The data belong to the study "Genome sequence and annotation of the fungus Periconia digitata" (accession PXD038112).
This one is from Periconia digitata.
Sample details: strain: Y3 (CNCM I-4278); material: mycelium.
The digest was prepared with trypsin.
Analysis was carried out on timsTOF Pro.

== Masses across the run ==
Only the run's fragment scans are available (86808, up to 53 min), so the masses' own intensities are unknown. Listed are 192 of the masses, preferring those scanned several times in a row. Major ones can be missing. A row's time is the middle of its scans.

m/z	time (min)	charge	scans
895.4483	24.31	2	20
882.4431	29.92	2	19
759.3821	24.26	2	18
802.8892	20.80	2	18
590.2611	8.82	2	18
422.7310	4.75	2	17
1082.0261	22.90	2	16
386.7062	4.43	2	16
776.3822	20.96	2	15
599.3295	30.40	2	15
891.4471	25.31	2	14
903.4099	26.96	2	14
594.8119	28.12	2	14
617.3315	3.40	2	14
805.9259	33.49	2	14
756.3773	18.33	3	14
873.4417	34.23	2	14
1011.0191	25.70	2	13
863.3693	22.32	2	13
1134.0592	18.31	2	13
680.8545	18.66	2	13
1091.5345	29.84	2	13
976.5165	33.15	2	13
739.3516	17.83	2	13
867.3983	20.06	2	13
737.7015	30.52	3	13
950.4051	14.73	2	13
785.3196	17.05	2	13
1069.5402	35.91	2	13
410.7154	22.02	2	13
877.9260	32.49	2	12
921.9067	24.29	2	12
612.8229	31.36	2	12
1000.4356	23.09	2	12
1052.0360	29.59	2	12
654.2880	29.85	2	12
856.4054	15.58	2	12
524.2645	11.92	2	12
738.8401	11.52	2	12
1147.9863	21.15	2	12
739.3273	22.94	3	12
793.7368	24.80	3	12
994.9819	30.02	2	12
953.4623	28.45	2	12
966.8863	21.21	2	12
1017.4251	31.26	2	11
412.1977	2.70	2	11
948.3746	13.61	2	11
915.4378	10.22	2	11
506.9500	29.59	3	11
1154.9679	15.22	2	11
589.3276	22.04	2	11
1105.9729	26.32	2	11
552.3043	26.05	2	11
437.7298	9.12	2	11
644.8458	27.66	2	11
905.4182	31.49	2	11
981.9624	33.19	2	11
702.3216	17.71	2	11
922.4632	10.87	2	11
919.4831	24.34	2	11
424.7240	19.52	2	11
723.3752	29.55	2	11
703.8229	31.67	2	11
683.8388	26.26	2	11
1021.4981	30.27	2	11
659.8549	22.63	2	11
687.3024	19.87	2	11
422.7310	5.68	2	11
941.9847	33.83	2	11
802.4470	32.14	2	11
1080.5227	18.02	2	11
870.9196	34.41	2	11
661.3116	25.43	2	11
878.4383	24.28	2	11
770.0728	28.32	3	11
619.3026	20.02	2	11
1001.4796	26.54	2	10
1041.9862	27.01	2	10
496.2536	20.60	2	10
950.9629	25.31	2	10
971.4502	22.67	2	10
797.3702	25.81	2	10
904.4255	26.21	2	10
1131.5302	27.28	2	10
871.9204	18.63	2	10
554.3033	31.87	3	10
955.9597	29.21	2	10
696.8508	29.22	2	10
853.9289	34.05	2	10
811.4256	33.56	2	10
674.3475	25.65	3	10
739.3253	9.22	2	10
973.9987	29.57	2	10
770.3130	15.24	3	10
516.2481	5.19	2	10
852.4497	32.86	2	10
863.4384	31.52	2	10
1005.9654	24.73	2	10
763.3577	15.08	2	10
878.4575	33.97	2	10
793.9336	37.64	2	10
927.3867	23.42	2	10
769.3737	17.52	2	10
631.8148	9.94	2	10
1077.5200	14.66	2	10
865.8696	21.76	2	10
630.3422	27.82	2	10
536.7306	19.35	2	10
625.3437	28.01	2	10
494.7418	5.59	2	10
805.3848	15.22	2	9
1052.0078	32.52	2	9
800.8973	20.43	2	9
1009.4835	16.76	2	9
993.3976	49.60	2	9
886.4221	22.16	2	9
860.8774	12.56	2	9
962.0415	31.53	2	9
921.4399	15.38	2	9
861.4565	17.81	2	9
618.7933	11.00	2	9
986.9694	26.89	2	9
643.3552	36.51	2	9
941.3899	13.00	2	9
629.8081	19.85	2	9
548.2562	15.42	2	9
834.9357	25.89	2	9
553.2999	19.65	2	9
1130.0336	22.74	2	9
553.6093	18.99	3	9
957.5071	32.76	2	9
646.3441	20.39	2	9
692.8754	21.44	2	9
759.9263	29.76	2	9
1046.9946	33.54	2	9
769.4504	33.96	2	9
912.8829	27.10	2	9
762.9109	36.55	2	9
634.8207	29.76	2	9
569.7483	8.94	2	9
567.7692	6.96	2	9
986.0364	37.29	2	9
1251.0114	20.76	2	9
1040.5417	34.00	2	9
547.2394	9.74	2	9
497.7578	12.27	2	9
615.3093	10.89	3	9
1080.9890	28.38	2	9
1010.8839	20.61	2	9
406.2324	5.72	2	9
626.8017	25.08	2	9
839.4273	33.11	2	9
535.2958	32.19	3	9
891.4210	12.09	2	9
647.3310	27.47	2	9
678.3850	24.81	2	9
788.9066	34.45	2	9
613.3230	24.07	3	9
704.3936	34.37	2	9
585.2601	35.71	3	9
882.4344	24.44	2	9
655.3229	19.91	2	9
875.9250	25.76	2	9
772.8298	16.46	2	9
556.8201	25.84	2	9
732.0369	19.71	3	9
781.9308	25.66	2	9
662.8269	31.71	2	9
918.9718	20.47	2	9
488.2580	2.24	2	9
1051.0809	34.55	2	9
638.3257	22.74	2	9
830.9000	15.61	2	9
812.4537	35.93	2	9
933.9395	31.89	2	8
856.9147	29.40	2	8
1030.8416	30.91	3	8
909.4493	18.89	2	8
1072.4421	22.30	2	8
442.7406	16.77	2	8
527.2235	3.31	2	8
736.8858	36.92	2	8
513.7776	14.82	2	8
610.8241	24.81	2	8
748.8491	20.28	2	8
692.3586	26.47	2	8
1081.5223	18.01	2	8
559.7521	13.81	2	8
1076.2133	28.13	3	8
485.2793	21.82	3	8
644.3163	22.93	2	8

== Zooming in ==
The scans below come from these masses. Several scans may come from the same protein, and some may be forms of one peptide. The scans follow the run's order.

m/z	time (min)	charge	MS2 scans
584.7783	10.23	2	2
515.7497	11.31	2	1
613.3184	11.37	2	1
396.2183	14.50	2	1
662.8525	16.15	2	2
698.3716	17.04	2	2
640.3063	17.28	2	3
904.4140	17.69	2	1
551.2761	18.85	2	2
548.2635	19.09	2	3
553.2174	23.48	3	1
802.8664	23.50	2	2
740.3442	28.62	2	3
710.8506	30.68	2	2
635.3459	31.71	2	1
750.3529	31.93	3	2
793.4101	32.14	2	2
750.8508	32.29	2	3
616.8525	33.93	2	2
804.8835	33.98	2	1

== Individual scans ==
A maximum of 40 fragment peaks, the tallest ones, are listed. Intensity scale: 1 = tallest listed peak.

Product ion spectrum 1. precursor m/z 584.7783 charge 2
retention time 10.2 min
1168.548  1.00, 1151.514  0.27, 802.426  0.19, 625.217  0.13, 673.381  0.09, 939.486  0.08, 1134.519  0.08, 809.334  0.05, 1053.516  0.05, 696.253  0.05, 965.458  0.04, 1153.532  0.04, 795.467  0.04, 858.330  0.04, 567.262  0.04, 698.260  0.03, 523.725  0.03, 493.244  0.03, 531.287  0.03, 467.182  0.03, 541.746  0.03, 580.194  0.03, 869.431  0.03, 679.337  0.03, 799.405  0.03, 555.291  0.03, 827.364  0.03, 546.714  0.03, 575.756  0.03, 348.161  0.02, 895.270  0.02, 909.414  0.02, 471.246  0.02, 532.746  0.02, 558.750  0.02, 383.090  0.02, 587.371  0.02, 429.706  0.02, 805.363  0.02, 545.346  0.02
Call: DNHEEALVGGK
Estimated confidence: 99%
From: RNA polymerase II subunit A C-terminal domain phosphatase SSU72 (PDIGIT_LOCUS10972, A0A9W4UN14)
Identified fragments: y7 = 673.381; y8 +E = 802.426; y9 +H = 939.486; y10 +N = 1053.516; b5 = 625.217; b6 +A = 696.253; b7 +L = 809.334; p = 1168.548; int HEEA = 467.182

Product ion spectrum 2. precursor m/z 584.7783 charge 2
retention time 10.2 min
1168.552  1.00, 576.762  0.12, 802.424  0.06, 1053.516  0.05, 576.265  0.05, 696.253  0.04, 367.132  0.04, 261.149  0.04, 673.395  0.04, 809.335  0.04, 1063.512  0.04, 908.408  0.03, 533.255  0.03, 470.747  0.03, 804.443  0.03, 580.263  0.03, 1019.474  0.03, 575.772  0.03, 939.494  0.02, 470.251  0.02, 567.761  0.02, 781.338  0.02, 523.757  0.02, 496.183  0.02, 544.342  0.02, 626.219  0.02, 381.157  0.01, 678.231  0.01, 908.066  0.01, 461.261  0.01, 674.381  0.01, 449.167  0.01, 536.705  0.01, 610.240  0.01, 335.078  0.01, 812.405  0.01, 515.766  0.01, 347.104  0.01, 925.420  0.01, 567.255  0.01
The same precursor as scan 1 and at about the same time. The peaks in common include that scan's b6, b7, y7, y8, y9 and y10.
Call: DNHEEALVGGK
Estimated confidence: 99%
From: RNA polymerase II subunit A C-terminal domain phosphatase SSU72 (PDIGIT_LOCUS10972, A0A9W4UN14)
Identified fragments: y3 +GGK = 261.149; y6 +ALV = 544.342; y7 +E = 673.395; y8 +E = 802.424; y9 +H = 939.494; y9^2 = 470.251; y10 +N = 1053.516; b3 +DNH = 367.132; b4 +E = 496.183; b6 +EA = 696.253; b7 +L = 809.335; b8 +V = 908.408; b6-H2O = 678.231; a7 = 781.338; p-H2O^2 = 575.772; p-NH3^2 = 576.265; p = 1168.552

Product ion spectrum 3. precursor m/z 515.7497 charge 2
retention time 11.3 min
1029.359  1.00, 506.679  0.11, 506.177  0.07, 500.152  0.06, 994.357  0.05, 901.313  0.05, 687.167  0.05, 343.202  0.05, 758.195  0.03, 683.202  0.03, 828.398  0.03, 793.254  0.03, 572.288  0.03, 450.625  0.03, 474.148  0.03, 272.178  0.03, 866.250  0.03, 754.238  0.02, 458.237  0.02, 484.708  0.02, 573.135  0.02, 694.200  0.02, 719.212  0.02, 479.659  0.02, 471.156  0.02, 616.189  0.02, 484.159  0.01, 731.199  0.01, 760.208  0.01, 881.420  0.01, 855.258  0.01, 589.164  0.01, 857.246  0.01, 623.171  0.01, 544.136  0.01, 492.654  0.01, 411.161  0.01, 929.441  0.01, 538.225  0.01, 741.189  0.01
Call: TTGAQWGPGR
Estimated confidence: 90%
From: Derlin (PDIGIT_LOCUS6444, A0A9W4UBY6)
Identified fragments: y5 = 572.288; y8 +GAQ = 828.398; y9 +T = 929.441

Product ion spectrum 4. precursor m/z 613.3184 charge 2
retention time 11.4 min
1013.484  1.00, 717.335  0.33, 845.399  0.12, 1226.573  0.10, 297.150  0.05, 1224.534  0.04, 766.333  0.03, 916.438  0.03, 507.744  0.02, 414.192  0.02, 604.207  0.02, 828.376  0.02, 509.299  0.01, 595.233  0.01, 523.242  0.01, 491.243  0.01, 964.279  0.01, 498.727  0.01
Call: LVPAQPEGGETK
Estimated confidence: 90%
From: Monothiol glutaredoxin-5, mitochondrial (PDIGIT_LOCUS11315, A0A9W4UPV0)
Identified fragments: y5 = 491.243; y7 +PE = 717.335; y8 +Q = 845.399; y9 +A = 916.438; y10 +P = 1013.484; b5 = 509.299; y8-NH3 = 828.376; y8-H2O^2 = 414.192; y10-NH3^2 = 498.727

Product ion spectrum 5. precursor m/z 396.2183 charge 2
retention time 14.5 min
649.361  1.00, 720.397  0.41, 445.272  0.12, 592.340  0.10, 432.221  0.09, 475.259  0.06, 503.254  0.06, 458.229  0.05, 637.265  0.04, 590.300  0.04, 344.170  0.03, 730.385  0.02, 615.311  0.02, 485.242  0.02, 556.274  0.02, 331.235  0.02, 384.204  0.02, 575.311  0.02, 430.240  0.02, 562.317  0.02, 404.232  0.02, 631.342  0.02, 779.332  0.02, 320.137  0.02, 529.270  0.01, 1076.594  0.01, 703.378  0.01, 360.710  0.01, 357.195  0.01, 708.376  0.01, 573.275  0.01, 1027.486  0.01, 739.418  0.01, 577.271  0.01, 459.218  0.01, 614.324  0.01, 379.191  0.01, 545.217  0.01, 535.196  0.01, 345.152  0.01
Call: AAGFNLAK
Estimated confidence: 95%
From: Cerato-platanin (PDIGIT_LOCUS7852, A0A9W4UG92)
Identified fragments: y3 +LAK = 331.235; y4 +N = 445.272; y5 +F = 592.340; y6 +G = 649.361; y7 +A = 720.397; y5-NH3 = 575.311; y7-NH3 = 703.378; int GFNL = 432.221

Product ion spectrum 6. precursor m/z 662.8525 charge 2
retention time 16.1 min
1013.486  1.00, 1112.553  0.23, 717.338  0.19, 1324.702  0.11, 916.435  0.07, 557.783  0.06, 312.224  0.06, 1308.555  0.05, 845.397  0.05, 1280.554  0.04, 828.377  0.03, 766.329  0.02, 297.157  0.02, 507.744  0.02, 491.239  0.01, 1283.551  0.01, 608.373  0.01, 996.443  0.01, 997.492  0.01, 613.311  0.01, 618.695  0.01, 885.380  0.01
Relative to scan 4, this peptide measures about 99.07 Da heavier. Recurring here: that scan's y5, y7, y8, y9 and y10. Moved by the same mass: scan 4's b5 to 608.373 (b6 here).
Call: VLVPAQPEGGETK
Estimated confidence: 99%
From: Monothiol glutaredoxin-5, mitochondrial (PDIGIT_LOCUS11315, A0A9W4UPV0)
Identified fragments: y5 = 491.239; y7 +PE = 717.338; y8 +Q = 845.397; y9 +A = 916.435; y10 +P = 1013.486; y11 +V = 1112.553; b3 +VLV = 312.224; b6 +PAQ = 608.373; y8-NH3 = 828.377; p = 1324.702; int PAQ = 297.157

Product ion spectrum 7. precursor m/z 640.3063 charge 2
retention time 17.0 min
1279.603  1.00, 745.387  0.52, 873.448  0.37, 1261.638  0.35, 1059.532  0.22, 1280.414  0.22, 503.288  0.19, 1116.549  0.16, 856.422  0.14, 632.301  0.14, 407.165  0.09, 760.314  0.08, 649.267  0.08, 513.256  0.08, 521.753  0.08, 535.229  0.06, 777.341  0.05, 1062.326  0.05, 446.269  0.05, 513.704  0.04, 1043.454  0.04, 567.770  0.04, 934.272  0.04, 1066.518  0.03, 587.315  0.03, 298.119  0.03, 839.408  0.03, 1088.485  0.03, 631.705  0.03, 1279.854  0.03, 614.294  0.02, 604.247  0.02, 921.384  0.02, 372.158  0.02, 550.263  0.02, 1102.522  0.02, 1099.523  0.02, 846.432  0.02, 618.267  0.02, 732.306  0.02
Call: YGWQNQGSIAR
Estimated confidence: 99%
From: Cerato-platanin (PDIGIT_LOCUS7852, A0A9W4UG92)
Identified fragments: y4 = 446.269; y5 +G = 503.288; y7 +NQ = 745.387; y8 +Q = 873.448; y9 +W = 1059.532; y10 +G = 1116.549; b3 +YGW = 407.165; b4 +Q = 535.229; b5 +N = 649.267; b6 +Q = 777.341; b8 +GS = 921.384; y8-NH3 = 856.422; y9-NH3^2 = 521.753; y10-NH3 = 1099.523; y10-NH3^2 = 550.263; b6-NH3 = 760.314; b10-NH3 = 1088.485; p = 1279.603

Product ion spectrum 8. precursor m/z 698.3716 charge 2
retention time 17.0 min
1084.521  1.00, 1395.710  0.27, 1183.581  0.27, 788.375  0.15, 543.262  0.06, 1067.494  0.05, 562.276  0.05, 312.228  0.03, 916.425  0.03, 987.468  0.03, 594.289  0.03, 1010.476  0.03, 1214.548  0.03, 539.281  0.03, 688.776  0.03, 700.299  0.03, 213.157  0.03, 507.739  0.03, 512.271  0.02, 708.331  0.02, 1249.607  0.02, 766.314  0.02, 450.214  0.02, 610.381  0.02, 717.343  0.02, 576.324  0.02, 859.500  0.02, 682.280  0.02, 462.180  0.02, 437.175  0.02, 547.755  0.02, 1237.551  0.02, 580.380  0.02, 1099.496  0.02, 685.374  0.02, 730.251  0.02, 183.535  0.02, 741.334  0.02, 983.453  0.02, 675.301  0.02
Relative to scan 6, this peptide measures about 71.04 Da heavier. Shared peaks include that scan's b3. Shifted by that mass: scan 6's y5 to 562.276 (y6 here), y7 to 788.375 (y8 here), y8 to 916.425 (y9 here), y9 to 987.468 (y10 here), y10 to 1084.521 (y11 here).
Call: VLVPAQPEGGETKA
Estimated confidence: 90%
From: Monothiol glutaredoxin-5, mitochondrial (PDIGIT_LOCUS11315, A0A9W4UPV0)
Identified fragments: y6 = 562.276; y8 +PE = 788.375; y9 +Q = 916.425; y10 +A = 987.468; y11 +P = 1084.521; y12 +V = 1183.581; b2 +VL = 213.157; b3 +V = 312.228; y9-NH3^2 = 450.214; y11-NH3 = 1067.494

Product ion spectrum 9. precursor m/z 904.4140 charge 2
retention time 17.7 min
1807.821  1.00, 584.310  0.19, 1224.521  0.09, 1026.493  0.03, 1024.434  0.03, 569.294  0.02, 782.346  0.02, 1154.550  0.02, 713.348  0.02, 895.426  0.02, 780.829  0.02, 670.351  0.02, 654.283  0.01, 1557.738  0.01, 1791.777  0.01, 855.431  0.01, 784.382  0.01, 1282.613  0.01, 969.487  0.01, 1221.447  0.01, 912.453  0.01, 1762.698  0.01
Call: SYGFAQQGGGAAEPPSAGR
Estimated confidence: 99%
From: Derlin (PDIGIT_LOCUS6444, A0A9W4UBY6)
Identified fragments: y6 = 584.310; y7 +E = 713.348; y8 +A = 784.382; y9 +A = 855.431; y10 +G = 912.453; y11 +G = 969.487; y12 +G = 1026.493; y13 +Q = 1154.550; y14 +Q = 1282.613; y17 +GFA = 1557.738; b6 = 654.283; b7 +Q = 782.346; b11 = 1024.434; b13 +AE = 1224.521; p-H2O^2 = 895.426; p = 1807.821

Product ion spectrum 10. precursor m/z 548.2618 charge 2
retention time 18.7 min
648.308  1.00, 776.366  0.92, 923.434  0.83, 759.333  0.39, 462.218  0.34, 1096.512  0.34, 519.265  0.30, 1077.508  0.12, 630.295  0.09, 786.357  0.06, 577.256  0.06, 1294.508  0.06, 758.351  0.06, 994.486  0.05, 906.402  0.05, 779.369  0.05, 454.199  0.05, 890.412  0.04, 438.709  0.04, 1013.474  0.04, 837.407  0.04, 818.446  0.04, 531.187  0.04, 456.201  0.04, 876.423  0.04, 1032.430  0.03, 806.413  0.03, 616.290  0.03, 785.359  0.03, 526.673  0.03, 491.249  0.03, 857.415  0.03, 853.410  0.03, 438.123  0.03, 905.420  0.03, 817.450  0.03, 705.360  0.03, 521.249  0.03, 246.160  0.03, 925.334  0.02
Call: TAFQELC[Carbamidomethyl]AR
Estimated confidence: 99%
From: Altered inheritance of mitochondria protein 32 (PDIGIT_LOCUS7062, A0A9W4XJA4)
Identified fragments: y4 = 519.265; y5 +E = 648.308; y6 +Q = 776.366; y7 +F = 923.434; y7^2 = 462.218; b5 = 577.256; y5-H2O = 630.295; y6-H2O = 758.351; y6-NH3 = 759.333; y7-H2O = 905.420; y7-NH3 = 906.402

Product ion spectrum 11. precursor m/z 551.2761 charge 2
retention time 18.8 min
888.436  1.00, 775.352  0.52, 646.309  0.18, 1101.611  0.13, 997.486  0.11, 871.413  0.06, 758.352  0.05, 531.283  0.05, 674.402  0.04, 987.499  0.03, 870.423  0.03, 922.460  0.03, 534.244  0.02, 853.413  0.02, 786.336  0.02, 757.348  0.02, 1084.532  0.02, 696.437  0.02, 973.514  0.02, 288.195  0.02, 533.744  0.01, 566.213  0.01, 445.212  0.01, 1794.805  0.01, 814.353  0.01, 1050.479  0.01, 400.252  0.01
Call: NVLEDNELR
Estimated confidence: 99%
From: Monothiol glutaredoxin-5, mitochondrial (PDIGIT_LOCUS11315, A0A9W4UPV0)
Identified fragments: y4 = 531.283; y5 +D = 646.309; y6 +E = 775.352; y7 +L = 888.436; y8 +V = 987.499; b7 = 814.353; y6-H2O = 757.348; y7-H2O = 870.423; y7-NH3 = 871.413

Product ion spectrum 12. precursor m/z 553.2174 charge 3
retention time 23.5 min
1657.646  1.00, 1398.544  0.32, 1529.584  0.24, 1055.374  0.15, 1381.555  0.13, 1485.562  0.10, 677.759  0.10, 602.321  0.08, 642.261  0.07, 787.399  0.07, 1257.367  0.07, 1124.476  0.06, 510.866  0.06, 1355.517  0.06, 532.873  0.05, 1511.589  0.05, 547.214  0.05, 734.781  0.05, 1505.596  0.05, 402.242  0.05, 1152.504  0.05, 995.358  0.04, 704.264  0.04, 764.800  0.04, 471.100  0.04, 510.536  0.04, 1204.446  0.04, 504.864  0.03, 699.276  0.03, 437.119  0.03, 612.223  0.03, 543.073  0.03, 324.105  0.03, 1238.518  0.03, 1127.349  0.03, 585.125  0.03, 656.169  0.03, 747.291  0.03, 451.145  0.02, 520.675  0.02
Call: GAMDDLTNGQAEAVGR and an iron(III) ion in place of three protons (+52.911 Da), position not fixed by the fragments
Estimated confidence: 90%
From: Cerato-platanin (PDIGIT_LOCUS7852, A0A9W4UG92)
Identified fragments: y4 = 402.242; y6 +AE = 602.321; y8 +GQ = 787.399; y12^2 = 642.261; y13 +D = 1398.544; y14 +M = 1529.584; b5 = 543.073; b11 = 1127.349; y14-H2O = 1511.589; p-H2O^3 = 547.214; p = 1657.646

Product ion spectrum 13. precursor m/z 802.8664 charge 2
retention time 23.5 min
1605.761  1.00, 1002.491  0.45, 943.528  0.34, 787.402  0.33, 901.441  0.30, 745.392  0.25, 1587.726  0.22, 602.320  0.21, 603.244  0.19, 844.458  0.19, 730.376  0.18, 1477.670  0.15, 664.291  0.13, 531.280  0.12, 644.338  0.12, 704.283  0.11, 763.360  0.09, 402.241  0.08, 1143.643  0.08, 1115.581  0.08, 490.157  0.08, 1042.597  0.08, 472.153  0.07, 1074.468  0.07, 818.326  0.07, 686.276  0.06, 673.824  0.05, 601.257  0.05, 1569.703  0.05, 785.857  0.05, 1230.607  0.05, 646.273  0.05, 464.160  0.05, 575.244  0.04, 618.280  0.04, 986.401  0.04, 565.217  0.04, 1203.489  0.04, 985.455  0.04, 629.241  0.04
Relative to scan 12, the neutral mass is about 52.91 Da lighter. Recurring here: scan 12's y4, y6 and y8. Shifted by that mass: that scan's b5 to 490.157.
Call: GAMDDLTNGQAEAVGR
Estimated confidence: 99%
From: Cerato-platanin (PDIGIT_LOCUS7852, A0A9W4UG92)
Identified fragments: y4 = 402.241; y5 +E = 531.280; y6 +A = 602.320; y7 +Q = 730.376; y8 +G = 787.402; y9 +N = 901.441; y10 +T = 1002.491; y11 +L = 1115.581; y12 +D = 1230.607; b5 = 490.157; b6 +L = 603.244; b7 +T = 704.283; b8 +N = 818.326; b11 +GQA = 1074.468; b12 +E = 1203.489; y10-NH3 = 985.455; b5-H2O = 472.153; b7-H2O = 686.276; b10-NH3 = 986.401; a6 = 575.244

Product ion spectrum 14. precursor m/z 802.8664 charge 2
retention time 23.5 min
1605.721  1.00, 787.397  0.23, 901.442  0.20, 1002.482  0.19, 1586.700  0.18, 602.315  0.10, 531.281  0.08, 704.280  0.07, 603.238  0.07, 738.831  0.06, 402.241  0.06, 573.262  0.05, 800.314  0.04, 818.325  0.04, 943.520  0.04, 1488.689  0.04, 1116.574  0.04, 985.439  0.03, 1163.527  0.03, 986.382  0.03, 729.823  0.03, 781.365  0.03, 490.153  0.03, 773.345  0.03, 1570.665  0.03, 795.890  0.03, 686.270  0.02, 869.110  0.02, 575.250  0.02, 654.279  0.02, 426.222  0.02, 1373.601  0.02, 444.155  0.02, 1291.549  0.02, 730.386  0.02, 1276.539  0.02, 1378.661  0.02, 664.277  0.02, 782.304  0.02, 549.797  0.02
Same precursor as scan 13 and at about the same time. Recurring here: scan 13's b7, b8, y4, y5, y6, y8, y9 and y10.
Call: GAMDDLTNGQAEAVGR
Estimated confidence: 99%
From: Cerato-platanin (PDIGIT_LOCUS7852, A0A9W4UG92)
Identified fragments: y4 = 402.241; y5 +E = 531.281; y6 +A = 602.315; y8 +GQ = 787.397; y9 +N = 901.442; y10 +T = 1002.482; y14^2 = 738.831; b5 = 490.153; b6 +L = 603.238; b7 +T = 704.280; b8 +N = 818.325; b14 = 1373.601; y14-H2O^2 = 729.823; b7-H2O = 686.270; b8-H2O = 800.314; b10-NH3 = 986.382

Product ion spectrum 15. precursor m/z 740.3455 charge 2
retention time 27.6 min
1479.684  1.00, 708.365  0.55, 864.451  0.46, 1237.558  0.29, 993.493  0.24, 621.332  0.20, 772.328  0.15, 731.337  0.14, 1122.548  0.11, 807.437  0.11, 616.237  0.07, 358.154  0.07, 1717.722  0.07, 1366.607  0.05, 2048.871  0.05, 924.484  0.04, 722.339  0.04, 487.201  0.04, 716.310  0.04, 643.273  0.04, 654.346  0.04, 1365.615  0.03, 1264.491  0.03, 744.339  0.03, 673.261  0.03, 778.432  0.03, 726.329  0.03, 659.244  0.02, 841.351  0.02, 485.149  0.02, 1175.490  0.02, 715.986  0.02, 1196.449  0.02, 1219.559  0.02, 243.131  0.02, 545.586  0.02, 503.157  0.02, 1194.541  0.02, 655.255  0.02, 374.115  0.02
Call: IEDEEGVSGEFLR
Estimated confidence: 99%
From: Altered inheritance of mitochondria protein 32 (PDIGIT_LOCUS7062, A0A9W4XJA4)
Identified fragments: y5 = 621.332; y6 +S = 708.365; y7 +V = 807.437; y8 +G = 864.451; y9 +E = 993.493; y10 +E = 1122.548; y11 +D = 1237.558; y12 +E = 1366.607; b2 +IE = 243.131; b3 +D = 358.154; b4 +E = 487.201; b5 +E = 616.237; b6 +G = 673.261; b7 +V = 772.328; y11-H2O = 1219.559; b6-H2O = 655.255; b8-H2O = 841.351; a7 = 744.339; p-H2O^2 = 731.337; p = 1479.684; int EDE = 374.115; int EDEE = 503.157

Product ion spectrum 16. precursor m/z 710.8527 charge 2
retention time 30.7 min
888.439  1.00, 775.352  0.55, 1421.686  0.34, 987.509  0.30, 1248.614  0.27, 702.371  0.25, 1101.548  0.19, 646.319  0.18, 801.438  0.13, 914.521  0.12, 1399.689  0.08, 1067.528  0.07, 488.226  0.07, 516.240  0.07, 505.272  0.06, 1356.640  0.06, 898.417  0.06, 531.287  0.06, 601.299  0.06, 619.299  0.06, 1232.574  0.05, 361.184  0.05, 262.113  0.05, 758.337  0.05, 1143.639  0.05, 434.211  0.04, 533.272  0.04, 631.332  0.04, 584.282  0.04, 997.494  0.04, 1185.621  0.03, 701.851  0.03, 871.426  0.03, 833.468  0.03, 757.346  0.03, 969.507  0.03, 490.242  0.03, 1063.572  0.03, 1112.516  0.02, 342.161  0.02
Relative to scan 11, this peptide measures about 319.15 Da heavier. Recurring here: scan 11's y4, y5, y6, y7 and y8.
Call: TAFNVLEDNELR
Estimated confidence: 99%
From: Monothiol glutaredoxin-5, mitochondrial (PDIGIT_LOCUS11315, A0A9W4UPV0)
Identified fragments: y4 = 531.287; y5 +D = 646.319; y6 +E = 775.352; y7 +L = 888.439; y8 +V = 987.509; y9 +N = 1101.548; y10 +F = 1248.614; b4 = 434.211; b5 +V = 533.272; y6-H2O = 757.346; y6-NH3 = 758.337; y7-NH3 = 871.426; y8-H2O = 969.507; b5-NH3 = 516.240; a5 = 505.272; p-H2O^2 = 701.851; int FNV = 361.184

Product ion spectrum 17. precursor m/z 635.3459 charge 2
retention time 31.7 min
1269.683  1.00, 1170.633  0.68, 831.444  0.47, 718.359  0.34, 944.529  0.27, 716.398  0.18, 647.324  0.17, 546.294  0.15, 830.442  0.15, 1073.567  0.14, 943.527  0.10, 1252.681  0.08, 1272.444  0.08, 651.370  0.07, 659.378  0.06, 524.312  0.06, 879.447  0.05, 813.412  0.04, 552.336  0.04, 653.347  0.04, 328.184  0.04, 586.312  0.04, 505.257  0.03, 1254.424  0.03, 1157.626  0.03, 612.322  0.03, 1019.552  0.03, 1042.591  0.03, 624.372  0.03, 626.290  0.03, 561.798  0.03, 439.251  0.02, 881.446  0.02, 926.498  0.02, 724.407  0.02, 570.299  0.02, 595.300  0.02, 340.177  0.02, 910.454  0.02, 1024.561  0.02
Call: VPEILATWQGR
Estimated confidence: 99%
From: RNA polymerase II subunit A C-terminal domain phosphatase SSU72 (PDIGIT_LOCUS10972, A0A9W4UN14)
Identified fragments: y5 = 647.324; y6 +A = 718.359; y7 +L = 831.444; y8 +I = 944.529; y9 +E = 1073.567; y10 +P = 1170.633; b4 = 439.251; b5 +L = 552.336; p = 1269.683

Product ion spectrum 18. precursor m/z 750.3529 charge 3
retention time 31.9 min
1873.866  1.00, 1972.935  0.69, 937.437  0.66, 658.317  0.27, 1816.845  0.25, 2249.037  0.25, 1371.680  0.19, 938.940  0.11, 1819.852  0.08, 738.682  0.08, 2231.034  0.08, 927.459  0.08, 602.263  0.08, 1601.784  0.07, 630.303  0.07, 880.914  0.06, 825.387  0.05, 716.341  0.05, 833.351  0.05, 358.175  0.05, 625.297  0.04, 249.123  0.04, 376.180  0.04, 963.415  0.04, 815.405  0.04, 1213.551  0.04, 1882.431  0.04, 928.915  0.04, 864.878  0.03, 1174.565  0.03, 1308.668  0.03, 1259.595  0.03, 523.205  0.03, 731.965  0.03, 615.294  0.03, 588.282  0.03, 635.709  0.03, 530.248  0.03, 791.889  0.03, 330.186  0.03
Call: EFVGGC[Carbamidomethyl]DILVTMHQDGTLEK
Estimated confidence: 90%
From: Monothiol glutaredoxin-5, mitochondrial (PDIGIT_LOCUS11315, A0A9W4UPV0)
Identified fragments: y12 = 1371.680; y16 = 1816.845; y17 +G = 1873.866; y17^2 = 937.437; y17^3 = 625.297; y18 +V = 1972.935; y18^3 = 658.317; b3 +EFV = 376.180; y14-NH3^2 = 791.889; y17-NH3^2 = 928.915; b3-H2O = 358.175; a2 = 249.123; p = 2249.037

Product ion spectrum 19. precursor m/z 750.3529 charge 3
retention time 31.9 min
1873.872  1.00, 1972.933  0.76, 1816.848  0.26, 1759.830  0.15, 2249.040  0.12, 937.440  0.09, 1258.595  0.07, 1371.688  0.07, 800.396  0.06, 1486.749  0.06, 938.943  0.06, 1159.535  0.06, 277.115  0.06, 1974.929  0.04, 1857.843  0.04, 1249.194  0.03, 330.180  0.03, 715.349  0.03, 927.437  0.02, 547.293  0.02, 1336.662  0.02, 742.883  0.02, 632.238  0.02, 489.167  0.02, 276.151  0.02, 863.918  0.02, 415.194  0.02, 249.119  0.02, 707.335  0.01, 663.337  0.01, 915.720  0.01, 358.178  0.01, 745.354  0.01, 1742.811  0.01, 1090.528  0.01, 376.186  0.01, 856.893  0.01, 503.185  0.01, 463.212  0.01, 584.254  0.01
Same precursor as scan 18 and at about the same time. Recurring here: scan 18's b3, y12, y16, y17, y17^2 and y18.
Call: EFVGGC[Carbamidomethyl]DILVTMHQDGTLEK
Estimated confidence: 99%
From: Monothiol glutaredoxin-5, mitochondrial (PDIGIT_LOCUS11315, A0A9W4UPV0)
Identified fragments: y2 +EK = 276.151; y8 = 927.437; y10 +TM = 1159.535; y11 +V = 1258.595; y12 +L = 1371.688; y13^2 +I = 742.883; y14^2 +D = 800.396; y15 +C[Carbamidomethyl] = 1759.830; y16 +G = 1816.848; y17 +G = 1873.872; y17^2 = 937.440; y18 +V = 1972.933; y19^3 +F = 707.335; b2 +EF = 277.115; b3 +V = 376.186; b10 = 1090.528; y15-NH3 = 1742.811; b3-H2O = 358.178; b4-H2O = 415.194; b6-H2O = 632.238; a2 = 249.119; p = 2249.040

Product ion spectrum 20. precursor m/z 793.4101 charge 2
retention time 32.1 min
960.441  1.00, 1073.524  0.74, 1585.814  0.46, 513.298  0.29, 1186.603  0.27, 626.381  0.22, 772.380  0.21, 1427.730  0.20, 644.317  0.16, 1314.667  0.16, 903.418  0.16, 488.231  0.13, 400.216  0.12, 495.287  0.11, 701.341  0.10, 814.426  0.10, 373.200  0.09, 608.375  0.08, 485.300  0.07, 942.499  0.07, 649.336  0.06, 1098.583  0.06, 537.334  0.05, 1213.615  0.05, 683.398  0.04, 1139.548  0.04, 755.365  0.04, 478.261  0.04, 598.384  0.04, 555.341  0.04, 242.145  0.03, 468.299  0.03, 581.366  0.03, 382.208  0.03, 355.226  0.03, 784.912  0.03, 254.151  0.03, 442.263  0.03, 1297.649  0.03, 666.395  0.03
Call: ASIQILGMQGVDPEK
Estimated confidence: 99%
From: Monothiol glutaredoxin-5, mitochondrial (PDIGIT_LOCUS11315, A0A9W4UPV0)
Identified fragments: y3 +PEK = 373.200; y4 +D = 488.231; y6 +GV = 644.317; y7 +Q = 772.380; y8 +M = 903.418; y9 +G = 960.441; y10 +L = 1073.524; y11 +I = 1186.603; y12 +Q = 1314.667; y13 +I = 1427.730; b4 = 400.216; b5 +I = 513.298; b6 +L = 626.381; b7 +G = 683.398; b9 +MQ = 942.499; b11 +GV = 1098.583; b12 +D = 1213.615; y12-NH3 = 1297.649; b3-H2O = 254.151; b4-H2O = 382.208; b5-H2O = 495.287; b6-H2O = 608.375; a6 = 598.384; p = 1585.814; int SIQI = 442.263

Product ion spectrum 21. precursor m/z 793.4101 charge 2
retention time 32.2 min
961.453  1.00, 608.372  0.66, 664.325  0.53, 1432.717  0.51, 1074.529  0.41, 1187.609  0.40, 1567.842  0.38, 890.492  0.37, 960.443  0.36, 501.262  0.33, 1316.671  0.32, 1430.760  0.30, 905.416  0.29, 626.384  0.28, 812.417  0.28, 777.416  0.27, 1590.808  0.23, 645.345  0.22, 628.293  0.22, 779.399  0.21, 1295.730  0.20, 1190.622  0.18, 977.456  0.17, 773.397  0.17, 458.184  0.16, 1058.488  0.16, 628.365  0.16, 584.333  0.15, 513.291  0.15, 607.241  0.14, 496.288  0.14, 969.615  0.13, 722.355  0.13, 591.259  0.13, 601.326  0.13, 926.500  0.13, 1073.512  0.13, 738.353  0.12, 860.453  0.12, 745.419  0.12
The same precursor as scan 20 and at about the same time. The peaks in common include scan 20's b6, y9 and y10.
Call: ASIQILGMQGVDPEK
Estimated confidence: 60%
From: Monothiol glutaredoxin-5, mitochondrial (PDIGIT_LOCUS11315, A0A9W4UPV0), if the peptide is right
Identified fragments: y9 = 960.443; y10 +L = 1073.512; b6 = 626.384; b6-H2O = 608.372

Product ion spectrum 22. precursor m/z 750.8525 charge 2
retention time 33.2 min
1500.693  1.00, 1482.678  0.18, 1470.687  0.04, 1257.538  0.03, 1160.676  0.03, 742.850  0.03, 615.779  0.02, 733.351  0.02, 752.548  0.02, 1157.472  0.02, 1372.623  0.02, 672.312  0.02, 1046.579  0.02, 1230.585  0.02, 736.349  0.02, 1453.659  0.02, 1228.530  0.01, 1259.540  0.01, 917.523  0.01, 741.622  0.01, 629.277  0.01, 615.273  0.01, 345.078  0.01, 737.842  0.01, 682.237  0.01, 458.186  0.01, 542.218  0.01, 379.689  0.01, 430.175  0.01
Call: no peptide assigned

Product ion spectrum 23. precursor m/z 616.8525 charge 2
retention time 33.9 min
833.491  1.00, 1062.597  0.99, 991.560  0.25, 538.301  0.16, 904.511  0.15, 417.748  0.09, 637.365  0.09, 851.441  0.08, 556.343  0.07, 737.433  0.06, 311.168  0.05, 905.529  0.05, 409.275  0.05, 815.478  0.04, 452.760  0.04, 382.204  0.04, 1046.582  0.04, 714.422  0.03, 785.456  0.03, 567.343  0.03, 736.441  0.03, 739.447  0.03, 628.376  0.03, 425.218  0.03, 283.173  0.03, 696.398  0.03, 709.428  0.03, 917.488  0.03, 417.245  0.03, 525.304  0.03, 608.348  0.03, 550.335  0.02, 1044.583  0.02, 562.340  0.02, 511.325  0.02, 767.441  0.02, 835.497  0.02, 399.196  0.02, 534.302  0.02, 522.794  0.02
Call: AVASAPVVLFMK
Estimated confidence: 99%
From: Monothiol glutaredoxin-5, mitochondrial (PDIGIT_LOCUS11315, A0A9W4UPV0)
Identified fragments: y3 +FMK = 425.218; y4 +L = 538.301; y5 +V = 637.365; y6 +V = 736.441; y7 +P = 833.491; y7^2 = 417.245; y8 +A = 904.511; y8^2 = 452.760; y9 +S = 991.560; y10 +A = 1062.597; y10-H2O = 1044.583; y10-H2O^2 = 522.794; b4-H2O = 311.168; b5-H2O = 382.204; p-NH3^2 = 608.348; int PVVL = 409.275; int PVVLF = 556.343

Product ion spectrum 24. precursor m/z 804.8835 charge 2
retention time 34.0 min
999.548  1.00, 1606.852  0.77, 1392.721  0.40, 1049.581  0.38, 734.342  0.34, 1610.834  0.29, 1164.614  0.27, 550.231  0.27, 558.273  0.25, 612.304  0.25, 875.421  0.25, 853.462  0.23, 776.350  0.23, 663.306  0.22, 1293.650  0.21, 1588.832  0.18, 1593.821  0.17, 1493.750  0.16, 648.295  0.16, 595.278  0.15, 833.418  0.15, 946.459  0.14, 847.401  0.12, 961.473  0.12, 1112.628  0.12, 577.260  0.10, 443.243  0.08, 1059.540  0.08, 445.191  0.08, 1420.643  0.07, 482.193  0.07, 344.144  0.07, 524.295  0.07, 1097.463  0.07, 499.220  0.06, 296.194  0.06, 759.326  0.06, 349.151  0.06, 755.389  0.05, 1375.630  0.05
Call: VDAQYAQVALSNC[Carbamidomethyl]GL
Estimated confidence: 99%
From: Cerato-platanin (PDIGIT_LOCUS7852, A0A9W4UG92)
Identified fragments: y3 +C[Carbamidomethyl]GL = 349.151; y5 +SN = 550.231; y6 +L = 663.306; y7 +A = 734.342; y8 +V = 833.418; y9 +Q = 961.473; b5 = 577.260; b6 +A = 648.295; b7 +Q = 776.350; b8 +V = 875.421; b9 +A = 946.459; b10 +L = 1059.540; b13 +SNC[Carbamidomethyl] = 1420.643; b7-NH3 = 759.326
Apparently also in the isolation window: LTVEDPVSIEYITK, charge 2, m/z 803.93; its peaks: b5 = 558.273; y7 = 853.462; y9 = 1049.581; y10 = 1164.614; y11 = 1293.650; y12 = 1392.721

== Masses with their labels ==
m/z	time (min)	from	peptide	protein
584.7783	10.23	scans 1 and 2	DNHEEALVGGK	RNA polymerase II subunit A C-terminal domain phosphatase SSU72 (A0A9W4UN14)
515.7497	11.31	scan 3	TTGAQWGPGR	Derlin (A0A9W4UBY6)
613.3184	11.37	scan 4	LVPAQPEGGETK	Monothiol glutaredoxin-5, mitochondrial (A0A9W4UPV0)
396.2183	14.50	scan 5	AAGFNLAK	Cerato-platanin (A0A9W4UG92)
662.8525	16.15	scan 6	VLVPAQPEGGETK	Monothiol glutaredoxin-5, mitochondrial (A0A9W4UPV0)
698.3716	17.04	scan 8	VLVPAQPEGGETKA	Monothiol glutaredoxin-5, mitochondrial (A0A9W4UPV0)
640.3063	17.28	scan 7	YGWQNQGSIAR	Cerato-platanin (A0A9W4UG92)
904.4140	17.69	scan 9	SYGFAQQGGGAAEPPSAGR	Derlin (A0A9W4UBY6)
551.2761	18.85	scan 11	NVLEDNELR	Monothiol glutaredoxin-5, mitochondrial (A0A9W4UPV0)
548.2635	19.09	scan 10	TAFQELC[Carbamidomethyl]AR	Altered inheritance of mitochondria protein 32 (A0A9W4XJA4)
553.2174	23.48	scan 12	GAMDDLTNGQAEAVGR, carrying an iron(III) ion in place of three protons (+52.911 Da) at an undetermined site	Cerato-platanin (A0A9W4UG92)
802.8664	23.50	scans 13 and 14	GAMDDLTNGQAEAVGR	Cerato-platanin (A0A9W4UG92)
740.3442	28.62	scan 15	IEDEEGVSGEFLR	Altered inheritance of mitochondria protein 32 (A0A9W4XJA4)
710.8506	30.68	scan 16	TAFNVLEDNELR	Monothiol glutaredoxin-5, mitochondrial (A0A9W4UPV0)
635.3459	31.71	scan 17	VPEILATWQGR	RNA polymerase II subunit A C-terminal domain phosphatase SSU72 (A0A9W4UN14)
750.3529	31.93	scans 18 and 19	EFVGGC[Carbamidomethyl]DILVTMHQDGTLEK	Monothiol glutaredoxin-5, mitochondrial (A0A9W4UPV0)
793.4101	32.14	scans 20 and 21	ASIQILGMQGVDPEK	Monothiol glutaredoxin-5, mitochondrial (A0A9W4UPV0)
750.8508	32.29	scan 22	no label	-
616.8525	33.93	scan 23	AVASAPVVLFMK	Monothiol glutaredoxin-5, mitochondrial (A0A9W4UPV0)
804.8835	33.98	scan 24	VDAQYAQVALSNC[Carbamidomethyl]GL	Cerato-platanin (A0A9W4UG92)

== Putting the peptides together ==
- Scans 1, 2 and 17: 2 peptides of RNA polymerase II subunit A C-terminal domain phosphatase SSU72 (PDIGIT_LOCUS10972, A0A9W4UN14). These scans cover residues 216-226 and 266-276 of its 289 residues.
- Scans 3 and 9: 2 peptides of Derlin (PDIGIT_LOCUS6444, A0A9W4UBY6). These scans cover residues 219-247 of its 251 residues.
- Scans 4, 6, 8, 11, 16, 18, 19, 20 and 23: 8 peptides of Monothiol glutaredoxin-5, mitochondrial (PDIGIT_LOCUS11315, A0A9W4UPV0). These scans cover residues 47-58, 71-85, 87-98, 118-137 and 144-157 of its 157 residues. Scan 21 may belong here too.
- Scans 5, 7, 12, 13, 14 and 24: 4 peptides of Cerato-platanin (PDIGIT_LOCUS7852, A0A9W4UG92). These scans cover residues 52-62 and 101-139 of its 139 residues.
- Scans 10 and 15: 2 peptides of Altered inheritance of mitochondria protein 32 (PDIGIT_LOCUS7062, A0A9W4XJA4). These scans cover residues 92-104 and 241-249 of its 367 residues.